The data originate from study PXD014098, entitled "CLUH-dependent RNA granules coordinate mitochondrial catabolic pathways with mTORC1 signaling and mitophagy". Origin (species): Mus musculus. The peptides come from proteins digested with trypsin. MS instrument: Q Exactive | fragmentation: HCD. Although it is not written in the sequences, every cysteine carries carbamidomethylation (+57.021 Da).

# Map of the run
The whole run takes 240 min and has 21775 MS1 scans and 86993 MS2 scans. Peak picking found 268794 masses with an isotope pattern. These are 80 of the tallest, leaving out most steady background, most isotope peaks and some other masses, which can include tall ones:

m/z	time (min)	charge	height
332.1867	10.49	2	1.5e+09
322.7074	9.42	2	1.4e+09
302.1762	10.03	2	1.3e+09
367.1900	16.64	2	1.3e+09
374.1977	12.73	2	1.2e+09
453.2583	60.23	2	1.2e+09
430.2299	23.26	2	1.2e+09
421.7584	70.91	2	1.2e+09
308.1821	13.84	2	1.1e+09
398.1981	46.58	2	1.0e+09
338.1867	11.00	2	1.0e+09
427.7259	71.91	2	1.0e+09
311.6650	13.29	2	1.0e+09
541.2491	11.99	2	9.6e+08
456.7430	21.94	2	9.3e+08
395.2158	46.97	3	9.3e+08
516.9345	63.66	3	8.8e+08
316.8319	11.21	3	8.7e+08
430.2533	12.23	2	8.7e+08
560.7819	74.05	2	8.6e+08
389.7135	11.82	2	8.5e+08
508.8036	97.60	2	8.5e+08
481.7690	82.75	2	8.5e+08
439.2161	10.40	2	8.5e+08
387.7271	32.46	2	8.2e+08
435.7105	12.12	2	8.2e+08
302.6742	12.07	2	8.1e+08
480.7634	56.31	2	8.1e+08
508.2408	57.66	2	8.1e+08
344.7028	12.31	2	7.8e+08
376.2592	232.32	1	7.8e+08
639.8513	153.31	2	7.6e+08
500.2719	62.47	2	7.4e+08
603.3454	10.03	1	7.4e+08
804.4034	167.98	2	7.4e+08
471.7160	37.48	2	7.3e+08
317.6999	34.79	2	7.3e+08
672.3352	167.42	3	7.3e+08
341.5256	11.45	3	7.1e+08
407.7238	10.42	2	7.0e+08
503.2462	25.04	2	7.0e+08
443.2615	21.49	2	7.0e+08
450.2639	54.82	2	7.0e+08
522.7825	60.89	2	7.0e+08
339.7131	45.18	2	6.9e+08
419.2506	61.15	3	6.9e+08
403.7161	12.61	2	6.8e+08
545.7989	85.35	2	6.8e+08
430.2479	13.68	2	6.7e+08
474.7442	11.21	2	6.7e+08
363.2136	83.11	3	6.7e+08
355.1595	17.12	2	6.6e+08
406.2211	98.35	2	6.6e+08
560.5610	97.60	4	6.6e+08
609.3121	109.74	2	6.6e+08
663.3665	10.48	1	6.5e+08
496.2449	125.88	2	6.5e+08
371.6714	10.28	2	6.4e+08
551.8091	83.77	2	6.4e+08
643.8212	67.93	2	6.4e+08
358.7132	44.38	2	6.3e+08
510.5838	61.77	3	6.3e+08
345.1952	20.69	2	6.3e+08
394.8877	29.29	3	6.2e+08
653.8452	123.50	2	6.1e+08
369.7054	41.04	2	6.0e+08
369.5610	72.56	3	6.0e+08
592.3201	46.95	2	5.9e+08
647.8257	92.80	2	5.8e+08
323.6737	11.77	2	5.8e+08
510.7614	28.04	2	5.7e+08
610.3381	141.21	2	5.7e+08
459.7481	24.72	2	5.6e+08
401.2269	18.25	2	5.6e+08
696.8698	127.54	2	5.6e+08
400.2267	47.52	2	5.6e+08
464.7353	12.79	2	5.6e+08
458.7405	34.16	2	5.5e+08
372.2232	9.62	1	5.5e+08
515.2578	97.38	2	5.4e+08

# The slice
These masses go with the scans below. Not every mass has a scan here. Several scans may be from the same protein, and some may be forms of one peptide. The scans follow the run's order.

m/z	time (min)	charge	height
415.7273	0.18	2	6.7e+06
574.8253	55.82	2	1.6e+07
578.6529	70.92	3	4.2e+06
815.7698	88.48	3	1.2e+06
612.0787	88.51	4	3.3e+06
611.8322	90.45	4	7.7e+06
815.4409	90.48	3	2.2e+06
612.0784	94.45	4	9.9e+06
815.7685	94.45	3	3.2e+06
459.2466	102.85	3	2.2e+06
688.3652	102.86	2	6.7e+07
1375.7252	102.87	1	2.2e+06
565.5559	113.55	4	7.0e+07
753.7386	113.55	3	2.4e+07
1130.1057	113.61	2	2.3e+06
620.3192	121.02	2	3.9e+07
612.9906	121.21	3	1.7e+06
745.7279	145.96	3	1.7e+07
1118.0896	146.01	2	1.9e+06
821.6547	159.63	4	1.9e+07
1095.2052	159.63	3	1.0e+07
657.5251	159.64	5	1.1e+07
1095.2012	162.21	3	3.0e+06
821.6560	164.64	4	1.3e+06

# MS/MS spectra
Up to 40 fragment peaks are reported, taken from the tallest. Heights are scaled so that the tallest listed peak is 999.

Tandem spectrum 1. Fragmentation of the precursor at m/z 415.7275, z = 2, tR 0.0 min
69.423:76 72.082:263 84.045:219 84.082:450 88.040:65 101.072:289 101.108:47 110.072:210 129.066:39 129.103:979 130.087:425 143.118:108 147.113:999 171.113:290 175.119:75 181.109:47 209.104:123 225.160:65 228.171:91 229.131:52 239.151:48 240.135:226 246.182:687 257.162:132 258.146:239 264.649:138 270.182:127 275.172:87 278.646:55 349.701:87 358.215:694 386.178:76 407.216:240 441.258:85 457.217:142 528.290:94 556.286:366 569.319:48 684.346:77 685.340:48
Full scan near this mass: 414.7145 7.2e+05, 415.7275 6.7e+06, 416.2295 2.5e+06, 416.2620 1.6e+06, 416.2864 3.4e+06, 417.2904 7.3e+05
Fragment annotation: 147.113: y1 +K; 275.172: y2 +Q; 358.215: y6 2+; 386.178: b3 +DNR; 457.217: b4 +A; 556.286: b5 +V; 278.646: b5 2+; 684.346: b6 +Q; 129.103: y1-H2O; 130.087: y1-NH3; 257.162: y2-H2O; 258.146: y2-NH3; 349.701: y6-NH3 2+; 88.040: a1; 528.290: a5; 407.216: precursor-NH3 2+; 143.118: internal AV-CO; 171.113: internal AV; 441.258: internal NRAV; 72.082: imm V; 84.045: imm Q-NH3; 84.082: imm K-NH3; 101.072: imm Q; 101.108: imm K
ID: DNRAVQK
Match confidence: confident, 98%
Protein: Endoplasmic reticulum chaperone BiP (Hspa5, P20029)

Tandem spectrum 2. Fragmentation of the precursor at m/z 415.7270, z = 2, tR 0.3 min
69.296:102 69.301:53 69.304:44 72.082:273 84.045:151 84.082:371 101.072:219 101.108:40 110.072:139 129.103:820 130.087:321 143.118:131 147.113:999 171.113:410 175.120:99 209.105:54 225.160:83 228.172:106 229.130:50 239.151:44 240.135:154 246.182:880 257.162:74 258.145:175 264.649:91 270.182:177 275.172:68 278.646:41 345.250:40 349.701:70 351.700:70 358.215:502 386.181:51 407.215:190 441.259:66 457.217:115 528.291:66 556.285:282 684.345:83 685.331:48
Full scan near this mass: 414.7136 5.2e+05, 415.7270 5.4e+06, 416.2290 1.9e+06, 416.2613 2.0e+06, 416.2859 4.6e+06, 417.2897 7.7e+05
The same precursor as scan 1 and at about the same time. Shared peaks include scan 1's b3, b4, b5, b5 2+, b6, y1, y2 and y6 2+.
Fragment annotation: 147.113: y1 +K; 275.172: y2 +Q; 358.215: y6 2+; 386.181: b3 +DNR; 457.217: b4 +A; 556.285: b5 +V; 278.646: b5 2+; 684.345: b6 +Q; 129.103: y1-H2O; 130.087: y1-NH3; 257.162: y2-H2O; 258.145: y2-NH3; 349.701: y6-NH3 2+; 528.291: a5; 407.215: precursor-NH3 2+; 143.118: internal AV-CO; 171.113: internal AV; 441.259: internal NRAV; 72.082: imm V; 84.045: imm Q-NH3; 84.082: imm K-NH3; 101.072: imm Q; 101.108: imm K
ID: DNRAVQK
Match confidence: confident, 98%
Protein: Endoplasmic reticulum chaperone BiP (Hspa5, P20029)

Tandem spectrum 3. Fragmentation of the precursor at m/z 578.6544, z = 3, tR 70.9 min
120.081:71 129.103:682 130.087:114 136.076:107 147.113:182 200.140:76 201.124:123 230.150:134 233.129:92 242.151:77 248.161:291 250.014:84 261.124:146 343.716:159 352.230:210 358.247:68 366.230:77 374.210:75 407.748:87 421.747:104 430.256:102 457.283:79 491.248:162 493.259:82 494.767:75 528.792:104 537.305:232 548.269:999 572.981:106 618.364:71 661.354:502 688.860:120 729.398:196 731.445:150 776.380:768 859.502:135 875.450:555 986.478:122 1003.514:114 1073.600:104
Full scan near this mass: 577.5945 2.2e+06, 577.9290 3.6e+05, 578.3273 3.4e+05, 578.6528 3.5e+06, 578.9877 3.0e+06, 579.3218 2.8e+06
Fragment annotation: 147.113: y1 +K; 248.161: y2 +T; 491.248: y5 +GGQ(deam); 548.269: y6 +G; 661.354: y7 +I; 776.380: y8 +D; 875.450: y9 +V; 1003.514: y10 +Q; 688.860: y13 2+ +PYI; 230.150: b2 +KT; 358.247: b3 +K; 618.364: b5 +PY; 731.445: b6 +I; 366.230: b6 2+; 859.502: b7 +Q; 430.256: b7 2+; 1073.600: b9 +VD; 537.305: b9 2+; 129.103: y1-H2O; 130.087: y1-NH3; 986.478: y10-NH3; 493.259: y10-H2O 2+; 421.747: b7-NH3 2+; 528.792: b9-NH3 2+; 572.981: precursor-NH3 3+; 233.129: internal PY-CO; 242.151: internal IQ; 261.124: internal PY; 374.210: internal PYI; 136.076: imm Y
ID: KTKPYIQVDIGGGQ(deam)TK
Match confidence: fairly confident, 95%
Protein: Endoplasmic reticulum chaperone BiP (Hspa5, P20029)

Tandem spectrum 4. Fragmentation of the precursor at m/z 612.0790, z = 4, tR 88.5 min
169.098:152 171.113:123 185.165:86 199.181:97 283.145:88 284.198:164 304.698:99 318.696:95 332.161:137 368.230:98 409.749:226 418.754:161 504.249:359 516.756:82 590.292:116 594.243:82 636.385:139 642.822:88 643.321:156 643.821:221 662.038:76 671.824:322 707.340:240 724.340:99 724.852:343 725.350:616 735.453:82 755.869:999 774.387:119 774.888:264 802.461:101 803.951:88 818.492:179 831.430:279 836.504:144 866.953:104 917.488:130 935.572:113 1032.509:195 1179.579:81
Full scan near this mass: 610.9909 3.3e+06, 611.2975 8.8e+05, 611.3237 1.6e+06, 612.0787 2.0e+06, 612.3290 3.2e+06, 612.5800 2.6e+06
Fragment annotation: 802.461: y7; 917.488: y8 +D; 1032.509: y9 +N(deam); 516.756: y9 2+; 1179.579: y10 +F; 590.292: y10 2+; 671.824: y11 2+ +Y; 707.340: y12 2+ +A; 755.869: y13 2+ +P; 504.249: y13 3+; 636.385: b6; 318.696: b6 2+; 735.453: b7 +V; 368.230: b7 2+; 836.504: b8 +T; 418.754: b8 2+; 935.572: b9 +V; 818.492: b8-H2O; 409.749: b8-H2O 2+; 169.098: internal PA; 171.113: internal AV; 332.161: internal PAY
ID: KVTHAVVTVPAYFN(deam)DAQRQATK
Match confidence: fairly confident, 90%
Protein: Endoplasmic reticulum chaperone BiP (Hspa5, P20029)

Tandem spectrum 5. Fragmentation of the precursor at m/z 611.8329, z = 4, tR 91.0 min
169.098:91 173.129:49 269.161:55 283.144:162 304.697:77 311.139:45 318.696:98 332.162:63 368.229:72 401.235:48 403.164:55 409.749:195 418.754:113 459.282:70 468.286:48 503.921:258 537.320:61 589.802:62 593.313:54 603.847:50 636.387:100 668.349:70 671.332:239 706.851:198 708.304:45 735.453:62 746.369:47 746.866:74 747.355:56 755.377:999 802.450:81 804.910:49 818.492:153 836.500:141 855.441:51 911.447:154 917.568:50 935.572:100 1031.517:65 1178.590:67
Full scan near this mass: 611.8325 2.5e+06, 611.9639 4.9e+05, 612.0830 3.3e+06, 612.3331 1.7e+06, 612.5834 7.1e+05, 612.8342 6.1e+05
Against scan 4, this peptide measures about 0.98 Da lighter. Shared peaks include that scan's b6, b6 2+, b7, b7 2+, b8, b8 2+, b9 and y7. Shifted by that mass, divided by the ion's charge: that scan's y9 to 1031.517, y10 to 1178.590, y10 2+ to 589.802, y11 2+ to 671.332, y12 2+ to 706.851.
Fragment annotation: 802.450: y7; 1031.517: y9 +ND; 1178.590: y10 +F; 589.802: y10 2+; 671.332: y11 2+ +Y; 706.851: y12 2+ +A; 755.377: y13 2+ +P; 503.921: y13 3+; 804.910: y14 2+ +V; 855.441: y15 2+ +T; 537.320: b5; 269.161: b5 2+; 636.387: b6 +V; 318.696: b6 2+; 735.453: b7 +V; 368.229: b7 2+; 836.500: b8 +T; 418.754: b8 2+; 935.572: b9 +V; 468.286: b9 2+; 746.369: y13-H2O 2+; 746.866: y13-NH3 2+; 818.492: b8-H2O; 409.749: b8-H2O 2+; 917.568: b9-H2O; 459.282: b9-H2O 2+; 169.098: internal PA; 283.144: internal YF-CO; 311.139: internal YF; 332.162: internal PAY; 708.304: internal PAYFND
ID: KVTHAVVTVPAYFNDAQRQATK
Match confidence: fairly confident, 90%
Protein: Endoplasmic reticulum chaperone BiP (Hspa5, P20029)

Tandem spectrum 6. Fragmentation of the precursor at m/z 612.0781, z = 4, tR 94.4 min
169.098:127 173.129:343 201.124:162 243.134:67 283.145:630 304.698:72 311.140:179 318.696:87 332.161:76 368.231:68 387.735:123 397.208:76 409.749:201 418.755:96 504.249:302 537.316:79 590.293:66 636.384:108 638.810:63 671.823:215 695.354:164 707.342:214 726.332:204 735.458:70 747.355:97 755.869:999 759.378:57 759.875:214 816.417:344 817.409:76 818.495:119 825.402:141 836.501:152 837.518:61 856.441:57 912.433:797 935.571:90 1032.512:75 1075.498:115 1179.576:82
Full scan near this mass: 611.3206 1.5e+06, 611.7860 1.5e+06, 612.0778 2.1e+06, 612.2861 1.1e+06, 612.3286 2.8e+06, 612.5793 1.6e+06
Fragment annotation: 1032.512: y9; 1179.576: y10 +F; 590.293: y10 2+; 671.823: y11 2+ +Y; 707.342: y12 2+ +A; 755.869: y13 2+ +P; 504.249: y13 3+; 537.316: b5; 636.384: b6 +V; 318.696: b6 2+; 735.458: b7 +V; 368.231: b7 2+; 836.501: b8 +T; 418.755: b8 2+; 935.571: b9 +V; 747.355: y13-NH3 2+; 818.495: b8-H2O; 409.749: b8-H2O 2+; 169.098: internal PA; 173.129: internal VT-CO; 201.124: internal VT; 283.145: internal YF-CO; 311.140: internal YF; 332.161: internal PAY
ID: KVTHAVVTVPAYFNDAQRQ(deam)ATK
Match confidence: doubtful, 30%
Not ruled out: KVTHAVVTVPAYFNDAQ(deam)RQATK (doubtful, 30%); KVTHAVVTVPAYFN(deam)DAQRQATK (doubtful, 25%)
These differ only in where the modification sits.
Protein: Endoplasmic reticulum chaperone BiP (Hspa5, P20029)

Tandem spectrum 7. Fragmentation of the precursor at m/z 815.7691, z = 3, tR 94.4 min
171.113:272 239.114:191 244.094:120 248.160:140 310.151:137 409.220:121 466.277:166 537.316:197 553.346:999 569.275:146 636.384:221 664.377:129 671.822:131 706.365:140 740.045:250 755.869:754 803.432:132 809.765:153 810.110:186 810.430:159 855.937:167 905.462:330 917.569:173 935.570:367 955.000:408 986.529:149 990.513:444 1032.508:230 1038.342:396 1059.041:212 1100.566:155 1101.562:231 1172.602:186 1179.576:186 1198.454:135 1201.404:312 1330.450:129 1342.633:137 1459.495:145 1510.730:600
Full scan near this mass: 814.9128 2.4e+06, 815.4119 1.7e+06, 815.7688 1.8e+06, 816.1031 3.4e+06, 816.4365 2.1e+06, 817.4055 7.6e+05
Fragment annotation: 248.160: y2 +TK; 803.432: y7; 1032.508: y9 +ND; 1179.576: y10 +F; 1342.633: y11 +Y; 671.822: y11 2+; 1510.730: y13 +PA; 755.869: y13 2+; 905.462: y16 2+ +VTV; 955.000: y17 2+ +V; 990.513: y18 2+ +A; 1059.041: y19 2+ +H; 706.365: y19 3+; 740.045: y20 3+ +T; 466.277: b4; 537.316: b5 +A; 636.384: b6 +V; 935.570: b9 +VTV; 1100.566: y20-H2O 2+; 809.765: precursor-H2O 3+; 171.113: internal AV; 239.114: internal TH; 310.151: internal THA; 409.220: internal VTHA
ID: KVTHAVVTVPAYFNDAQRQ(deam)ATK
Match confidence: tentative, 50%
Not ruled out: KVTHAVVTVPAYFNDAQ(deam)RQATK (tentative, 45%)
These differ only in where the modification sits.
Protein: Endoplasmic reticulum chaperone BiP (Hspa5, P20029)

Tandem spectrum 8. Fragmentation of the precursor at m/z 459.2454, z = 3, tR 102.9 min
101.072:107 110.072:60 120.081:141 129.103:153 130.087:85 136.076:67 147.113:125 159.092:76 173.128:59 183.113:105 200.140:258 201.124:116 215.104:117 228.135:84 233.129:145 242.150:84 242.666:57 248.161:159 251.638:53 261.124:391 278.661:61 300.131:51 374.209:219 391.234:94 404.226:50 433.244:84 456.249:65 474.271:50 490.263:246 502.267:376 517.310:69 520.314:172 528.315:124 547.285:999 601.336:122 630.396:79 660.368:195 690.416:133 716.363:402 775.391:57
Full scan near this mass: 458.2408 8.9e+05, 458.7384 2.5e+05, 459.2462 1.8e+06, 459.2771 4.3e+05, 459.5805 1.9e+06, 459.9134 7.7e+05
Fragment annotation: 147.113: y1 +K; 248.161: y2 +T; 433.244: y4 +GQ; 490.263: y5 +G; 547.285: y6 +G; 660.368: y7 +I; 775.391: y8 +D; 261.124: b2 +PY; 374.209: b3 +I; 502.267: b4 +Q; 601.336: b5 +V; 716.363: b6 +D; 129.103: y1-H2O; 130.087: y1-NH3; 233.129: a2; 474.271: a4; 200.140: internal QV-CO; 215.104: internal VD; 228.135: internal QV; 242.150: internal IQ; 300.131: internal GGGQ; 456.249: internal IQVD; 101.072: imm Q; 136.076: imm Y
ID: PYIQVDIGGGQTK
Match confidence: confident, 99%
Protein: Endoplasmic reticulum chaperone BiP (Hspa5, P20029)

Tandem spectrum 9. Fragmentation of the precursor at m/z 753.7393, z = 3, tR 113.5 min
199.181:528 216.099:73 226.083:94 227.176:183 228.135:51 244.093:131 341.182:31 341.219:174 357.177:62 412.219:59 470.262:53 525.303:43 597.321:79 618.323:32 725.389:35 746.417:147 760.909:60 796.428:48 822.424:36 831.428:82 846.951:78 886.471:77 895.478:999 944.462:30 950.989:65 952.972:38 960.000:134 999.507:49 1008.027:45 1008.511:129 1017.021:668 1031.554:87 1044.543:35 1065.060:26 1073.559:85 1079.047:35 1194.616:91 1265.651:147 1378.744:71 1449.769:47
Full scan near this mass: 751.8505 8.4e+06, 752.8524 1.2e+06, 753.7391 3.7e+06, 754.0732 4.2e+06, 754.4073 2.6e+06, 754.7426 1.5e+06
Fragment annotation: 618.323: y5; 746.417: y6 +K; 1031.554: y9 +GLD; 1194.616: y10 +Y; 1265.651: y11 +A; 1378.744: y12 +I; 1449.769: y13 +A; 725.389: y13 2+; 760.909: y14 2+ +A; 796.428: y15 2+ +A; 846.951: y16 2+ +T; 895.478: y17 2+ +P; 960.000: y18 2+ +E; 1017.021: y19 2+ +N; 1073.559: y20 2+ +I; 227.176: b2 +II; 341.219: b3 +N; 470.262: b4 +E; 886.471: y17-H2O 2+; 950.989: y18-H2O 2+; 1008.511: y19-NH3 2+; 1065.060: y20-NH3 2+; 199.181: a2; 216.099: internal NE-CO; 226.083: internal NE-H2O; 228.135: internal IN; 244.093: internal NE; 341.182: internal PTAA; 357.177: internal INE; 412.219: internal PTAAA; 525.303: internal PTAAAI
ID: IINEPTAAAIAYGLDKREGEK
Match confidence: confident, 99%
Protein: Endoplasmic reticulum chaperone BiP (Hspa5, P20029)

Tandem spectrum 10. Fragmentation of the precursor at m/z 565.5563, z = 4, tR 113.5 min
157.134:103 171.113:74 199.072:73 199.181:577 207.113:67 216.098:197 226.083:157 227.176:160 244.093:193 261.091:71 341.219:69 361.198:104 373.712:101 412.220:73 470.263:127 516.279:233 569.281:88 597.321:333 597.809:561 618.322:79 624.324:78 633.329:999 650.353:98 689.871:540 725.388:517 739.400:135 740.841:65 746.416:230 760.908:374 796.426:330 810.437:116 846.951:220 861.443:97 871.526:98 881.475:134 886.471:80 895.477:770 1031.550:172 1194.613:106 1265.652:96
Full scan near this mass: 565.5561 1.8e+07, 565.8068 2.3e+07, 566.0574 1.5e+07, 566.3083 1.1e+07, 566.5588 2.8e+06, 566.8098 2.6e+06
Same neutral mass as scan 9, in a different charge state and at about the same time. The peaks in common include scan 9's y9, y10, y11, y13 2+, y14 2+, y15 2+, y16 2+ and y17 2+.
Fragment annotation: 618.322: y5; 746.416: y6 +K; 373.712: y6 2+; 861.443: y7 +D; 1031.550: y9 +GL; 516.279: y9 2+; 1194.613: y10 +Y; 597.809: y10 2+; 1265.652: y11 +A; 633.329: y11 2+; 689.871: y12 2+ +I; 725.388: y13 2+ +A; 760.908: y14 2+ +A; 796.426: y15 2+ +A; 846.951: y16 2+ +T; 895.477: y17 2+ +P; 597.321: y17 3+; 227.176: b2 +II; 341.219: b3 +N; 470.263: b4 +E; 739.400: b7 +PTA; 810.437: b8 +A; 881.475: b9 +A; 624.324: y11-H2O 2+; 886.471: y17-H2O 2+; 650.353: b6-H2O; 199.181: a2; 171.113: internal GL; 216.098: internal NE-CO; 226.083: internal NE-H2O; 244.093: internal NE; 412.220: internal PTAAA
ID: IINEPTAAAIAYGLDKREGEK
Match confidence: confident, 99%
Protein: Endoplasmic reticulum chaperone BiP (Hspa5, P20029)

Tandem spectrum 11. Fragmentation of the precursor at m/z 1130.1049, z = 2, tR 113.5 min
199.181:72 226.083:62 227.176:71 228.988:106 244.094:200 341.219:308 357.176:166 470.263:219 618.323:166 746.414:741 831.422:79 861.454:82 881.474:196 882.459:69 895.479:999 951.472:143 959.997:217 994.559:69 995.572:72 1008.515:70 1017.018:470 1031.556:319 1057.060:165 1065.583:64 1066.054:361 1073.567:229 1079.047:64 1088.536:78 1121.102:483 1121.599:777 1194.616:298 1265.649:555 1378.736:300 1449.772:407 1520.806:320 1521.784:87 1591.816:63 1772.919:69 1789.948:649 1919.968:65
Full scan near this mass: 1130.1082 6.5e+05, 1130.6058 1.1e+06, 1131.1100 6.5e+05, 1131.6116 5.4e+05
The same neutral mass as scan 9, in a different charge state and at about the same time. The peaks in common include scan 9's y10, y11, y12, y13, y17 2+, y18 2+, y19 2+ and y20 2+.
Fragment annotation: 618.323: y5; 746.414: y6 +K; 861.454: y7 +D; 1031.556: y9 +GL; 1194.616: y10 +Y; 1265.649: y11 +A; 1378.736: y12 +I; 1449.772: y13 +A; 1520.806: y14 +A; 1789.948: y17 +PTA; 895.479: y17 2+; 959.997: y18 2+ +E; 1017.018: y19 2+ +N; 1073.567: y20 2+ +I; 227.176: b2 +II; 341.219: b3 +N; 470.263: b4 +E; 881.474: b9; 994.559: b10 +I; 1057.060: b20 2+; 1772.919: y17-NH3; 1008.515: y19-NH3 2+; 199.181: a2; 1121.102: precursor-H2O 2+; 1121.599: precursor-NH3 2+; 226.083: internal NE-H2O; 244.094: internal NE; 357.176: internal INE
ID: IINEPTAAAIAYGLDKREGEK
Match confidence: confident, 99%
Protein: Endoplasmic reticulum chaperone BiP (Hspa5, P20029)

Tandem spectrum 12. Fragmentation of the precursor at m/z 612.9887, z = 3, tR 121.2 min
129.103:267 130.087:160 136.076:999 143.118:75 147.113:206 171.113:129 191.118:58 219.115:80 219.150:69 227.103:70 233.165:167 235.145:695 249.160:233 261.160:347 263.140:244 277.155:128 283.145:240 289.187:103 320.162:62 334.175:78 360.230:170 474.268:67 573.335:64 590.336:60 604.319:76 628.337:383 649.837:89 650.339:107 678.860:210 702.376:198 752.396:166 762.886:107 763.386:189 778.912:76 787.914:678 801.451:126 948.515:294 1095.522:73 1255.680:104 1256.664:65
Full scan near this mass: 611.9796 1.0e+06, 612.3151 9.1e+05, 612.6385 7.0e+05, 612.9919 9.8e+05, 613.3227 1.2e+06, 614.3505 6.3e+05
Fragment annotation: 147.113: y1 +K; 289.187: y3 +AA; 628.337: y12 2+; 678.860: y13 2+ +T; 752.396: y14 2+ +F; 787.914: y15 2+ +A; 263.140: b2 +YV; 334.175: b3 +A; 129.103: y1-H2O; 130.087: y1-NH3; 778.912: y15-H2O 2+; 235.145: a2; 143.118: internal VA-CO; 171.113: internal VA; 191.118: internal AF-CO; 219.115: internal AF; 227.103: internal PE; 320.162: internal AFT; 136.076: imm Y
ID: YVAFTPEGERLIGDAAK
Match confidence: fairly confident, 90%
Protein: Endoplasmic reticulum chaperone BiP (Hspa5, P20029)

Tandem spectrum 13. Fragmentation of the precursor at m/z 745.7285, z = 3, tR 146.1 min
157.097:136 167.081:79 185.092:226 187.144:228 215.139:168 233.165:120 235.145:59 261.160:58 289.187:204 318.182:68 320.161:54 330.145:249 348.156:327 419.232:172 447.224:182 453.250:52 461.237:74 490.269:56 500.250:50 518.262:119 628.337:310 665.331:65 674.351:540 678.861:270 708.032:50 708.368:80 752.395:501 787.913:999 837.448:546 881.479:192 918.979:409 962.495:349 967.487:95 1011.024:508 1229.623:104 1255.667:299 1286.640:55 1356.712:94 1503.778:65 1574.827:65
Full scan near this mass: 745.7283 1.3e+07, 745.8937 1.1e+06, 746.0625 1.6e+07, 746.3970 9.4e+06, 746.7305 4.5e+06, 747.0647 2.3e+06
Relative to scan 12, the neutral mass is about 398.22 Da heavier. Recurring here: scan 12's y3, y12 2+, y13 2+, y14 2+ and y15 2+.
Fragment annotation: 289.187: y3 +AAK; 461.237: y5 +GD; 1255.667: y12; 628.337: y12 2+; 1356.712: y13 +T; 678.861: y13 2+; 1503.778: y14 +F; 752.395: y14 2+; 1574.827: y15 +A; 787.913: y15 2+; 837.448: y16 2+ +V; 918.979: y17 2+ +Y; 962.495: y18 2+ +S; 1011.024: y19 2+ +P; 674.351: y19 3+; 708.032: y20 3+ +T; 215.139: b2 +IT; 187.144: a2; 157.097: internal PS-CO; 167.081: internal PS-H2O; 185.092: internal PS; 318.182: internal VAF; 320.161: internal AFT; 330.145: internal PSY-H2O; 348.156: internal PSY; 419.232: internal VAFT; 447.224: internal PSYV; 518.262: internal PSYVA; 665.331: internal PSYVAF; 708.368: y20 3+ 13C
ID: ITPSYVAFTPEGERLIGDAAK
Match confidence: confident, 99%
Protein: Endoplasmic reticulum chaperone BiP (Hspa5, P20029)

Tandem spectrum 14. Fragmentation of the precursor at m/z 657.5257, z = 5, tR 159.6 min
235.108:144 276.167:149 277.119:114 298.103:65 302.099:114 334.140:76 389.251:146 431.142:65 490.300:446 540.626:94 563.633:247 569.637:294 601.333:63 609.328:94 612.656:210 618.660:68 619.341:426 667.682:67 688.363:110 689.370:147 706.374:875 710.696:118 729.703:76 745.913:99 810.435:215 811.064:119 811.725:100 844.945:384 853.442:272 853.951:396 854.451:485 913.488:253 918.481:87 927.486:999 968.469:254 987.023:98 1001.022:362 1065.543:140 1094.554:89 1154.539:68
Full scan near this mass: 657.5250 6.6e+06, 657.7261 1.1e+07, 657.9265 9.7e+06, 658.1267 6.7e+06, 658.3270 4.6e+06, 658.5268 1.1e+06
Fragment annotation: 276.167: y2 +TR; 389.251: y3 +L; 490.300: y4 +T; 619.341: y5 +E; 706.374: y6 +S; 853.442: y7 +F; 968.469: y8 +D; 1154.539: y10 +GE; 689.370: b12 2+; 745.913: b13 2+ +I; 810.435: b14 2+ +E; 540.626: b14 3+; 853.951: b15 2+ +S; 569.637: b15 3+; 927.486: b16 2+ +F; 618.660: b16 3+; 1001.022: b17 2+ +F; 667.682: b17 3+; 1065.543: b18 2+ +E; 710.696: b18 3+; 729.703: b19 3+ +G; 811.064: b21 3+ +ED; 601.333: y5-H2O; 688.363: y6-H2O; 844.945: b15-H2O 2+; 918.481: b16-H2O 2+; 235.108: internal SF; 277.119: internal FE; 302.099: internal GED; 334.140: internal FEG; 431.142: internal EGED; 854.451: b15 2+ 13C
ID: RALSSQHQARIEIESFFEGEDFSETLTR
Match confidence: confident, 99%
Protein: Endoplasmic reticulum chaperone BiP (Hspa5, P20029)

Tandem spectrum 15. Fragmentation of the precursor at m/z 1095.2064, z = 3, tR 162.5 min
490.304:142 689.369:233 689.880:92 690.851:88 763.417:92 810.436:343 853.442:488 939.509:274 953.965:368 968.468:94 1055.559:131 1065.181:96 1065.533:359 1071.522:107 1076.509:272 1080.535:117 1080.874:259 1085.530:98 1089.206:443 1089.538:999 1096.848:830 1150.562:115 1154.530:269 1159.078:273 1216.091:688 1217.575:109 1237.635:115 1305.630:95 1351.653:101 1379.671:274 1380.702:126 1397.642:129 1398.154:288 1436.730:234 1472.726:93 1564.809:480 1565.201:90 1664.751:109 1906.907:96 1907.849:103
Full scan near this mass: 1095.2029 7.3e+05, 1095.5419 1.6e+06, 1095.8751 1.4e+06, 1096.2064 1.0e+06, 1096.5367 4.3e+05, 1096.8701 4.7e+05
The same neutral mass as scan 14, at another charge, but 3 min later. Shared peaks include scan 14's b12 2+, b14 2+, b18 2+, y4, y7, y8 and y10.
Fragment annotation: 490.304: y4; 853.442: y7 +FSE; 968.468: y8 +D; 1154.530: y10 +GE; 1664.751: y14; 1906.907: y16 +IE; 689.369: b12 2+; 810.436: b14 2+ +IE; 1065.533: b18 2+; 1216.091: b21 2+ +GED; 1397.642: b24 2+ +FSE; 1085.530: b19-NH3 2+; 1089.206: precursor-H2O 3+; 1089.538: precursor-NH3 3+; 1398.154: b24 2+ 13C
ID: RALSSQHQARIEIESFFEGEDFSETLTR
Match confidence: tentative, 60%
Protein: Endoplasmic reticulum chaperone BiP (Hspa5, P20029), if the peptide is right

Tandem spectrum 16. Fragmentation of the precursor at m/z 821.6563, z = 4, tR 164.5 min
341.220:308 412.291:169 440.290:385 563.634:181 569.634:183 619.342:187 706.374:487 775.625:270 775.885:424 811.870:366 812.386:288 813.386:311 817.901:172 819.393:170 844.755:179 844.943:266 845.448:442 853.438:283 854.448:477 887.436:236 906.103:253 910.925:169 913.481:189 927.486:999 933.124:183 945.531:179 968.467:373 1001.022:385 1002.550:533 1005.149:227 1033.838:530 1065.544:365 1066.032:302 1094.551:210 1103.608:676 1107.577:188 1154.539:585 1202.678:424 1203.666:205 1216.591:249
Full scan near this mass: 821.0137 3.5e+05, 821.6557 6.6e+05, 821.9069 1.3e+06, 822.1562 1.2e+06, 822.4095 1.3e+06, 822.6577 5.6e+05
Same neutral mass as scan 14, at another charge, but 5 min later. Shared peaks include that scan's b16 2+, b17 2+, b18 2+, y5, y6, y7, y8 and y10.
Fragment annotation: 619.342: y5; 706.374: y6 +S; 853.438: y7 +F; 968.467: y8 +D; 1154.539: y10 +GE; 569.634: b15 3+; 927.486: b16 2+ +F; 1001.022: b17 2+ +F; 1065.544: b18 2+ +E; 844.943: b15-H2O 2+; 845.448: b15-NH3 2+
ID: RALSSQHQARIEIESFFEGEDFSETLTR
Match confidence: fairly confident, 90%
Protein: Endoplasmic reticulum chaperone BiP (Hspa5, P20029)

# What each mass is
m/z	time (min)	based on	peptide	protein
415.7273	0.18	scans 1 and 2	DNRAVQK	Hspa5
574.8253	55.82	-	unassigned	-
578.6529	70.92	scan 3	KTKPYIQVDIGGGQ(deam)TK	Hspa5
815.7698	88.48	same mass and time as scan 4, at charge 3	KVTHAVVTVPAYFN(deam)DAQRQATK	Hspa5
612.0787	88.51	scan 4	KVTHAVVTVPAYFN(deam)DAQRQATK	Hspa5
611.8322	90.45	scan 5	KVTHAVVTVPAYFNDAQRQATK	Hspa5
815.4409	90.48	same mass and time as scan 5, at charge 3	KVTHAVVTVPAYFNDAQRQATK	Hspa5
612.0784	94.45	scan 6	KVTHAVVTVPAYFNDAQRQ(deam)ATK (site uncertain)	Hspa5
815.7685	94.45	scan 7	KVTHAVVTVPAYFNDAQRQ(deam)ATK (site uncertain)	Hspa5
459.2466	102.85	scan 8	PYIQVDIGGGQTK	Hspa5
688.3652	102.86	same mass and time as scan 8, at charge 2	PYIQVDIGGGQTK	Hspa5
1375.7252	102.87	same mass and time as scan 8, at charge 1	PYIQVDIGGGQTK	Hspa5
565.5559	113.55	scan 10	IINEPTAAAIAYGLDKREGEK	Hspa5
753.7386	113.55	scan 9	IINEPTAAAIAYGLDKREGEK	Hspa5
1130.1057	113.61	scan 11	IINEPTAAAIAYGLDKREGEK	Hspa5
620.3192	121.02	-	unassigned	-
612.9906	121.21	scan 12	YVAFTPEGERLIGDAAK	Hspa5
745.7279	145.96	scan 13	ITPSYVAFTPEGERLIGDAAK	Hspa5
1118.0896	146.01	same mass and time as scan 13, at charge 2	ITPSYVAFTPEGERLIGDAAK	Hspa5
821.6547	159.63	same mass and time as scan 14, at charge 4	RALSSQHQARIEIESFFEGEDFSETLTR	Hspa5
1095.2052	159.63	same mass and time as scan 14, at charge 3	RALSSQHQARIEIESFFEGEDFSETLTR	Hspa5
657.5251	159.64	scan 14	RALSSQHQARIEIESFFEGEDFSETLTR	Hspa5
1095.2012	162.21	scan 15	RALSSQHQARIEIESFFEGEDFSETLTR (uncertain)	Hspa5, if the peptide is right
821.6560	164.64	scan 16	RALSSQHQARIEIESFFEGEDFSETLTR	Hspa5

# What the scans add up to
- Scans 1, 2, 3, 4, 5, 6, 7, 8, 9, 10, 11, 12, 13, 14 and 16: 8 peptides of Endoplasmic reticulum chaperone BiP (Hspa5, P20029). These scans cover residues 62-82, 124-139, 165-186, 199-219, 282-288 and 298-325 of its 655 residues. Scan 15 may belong here too.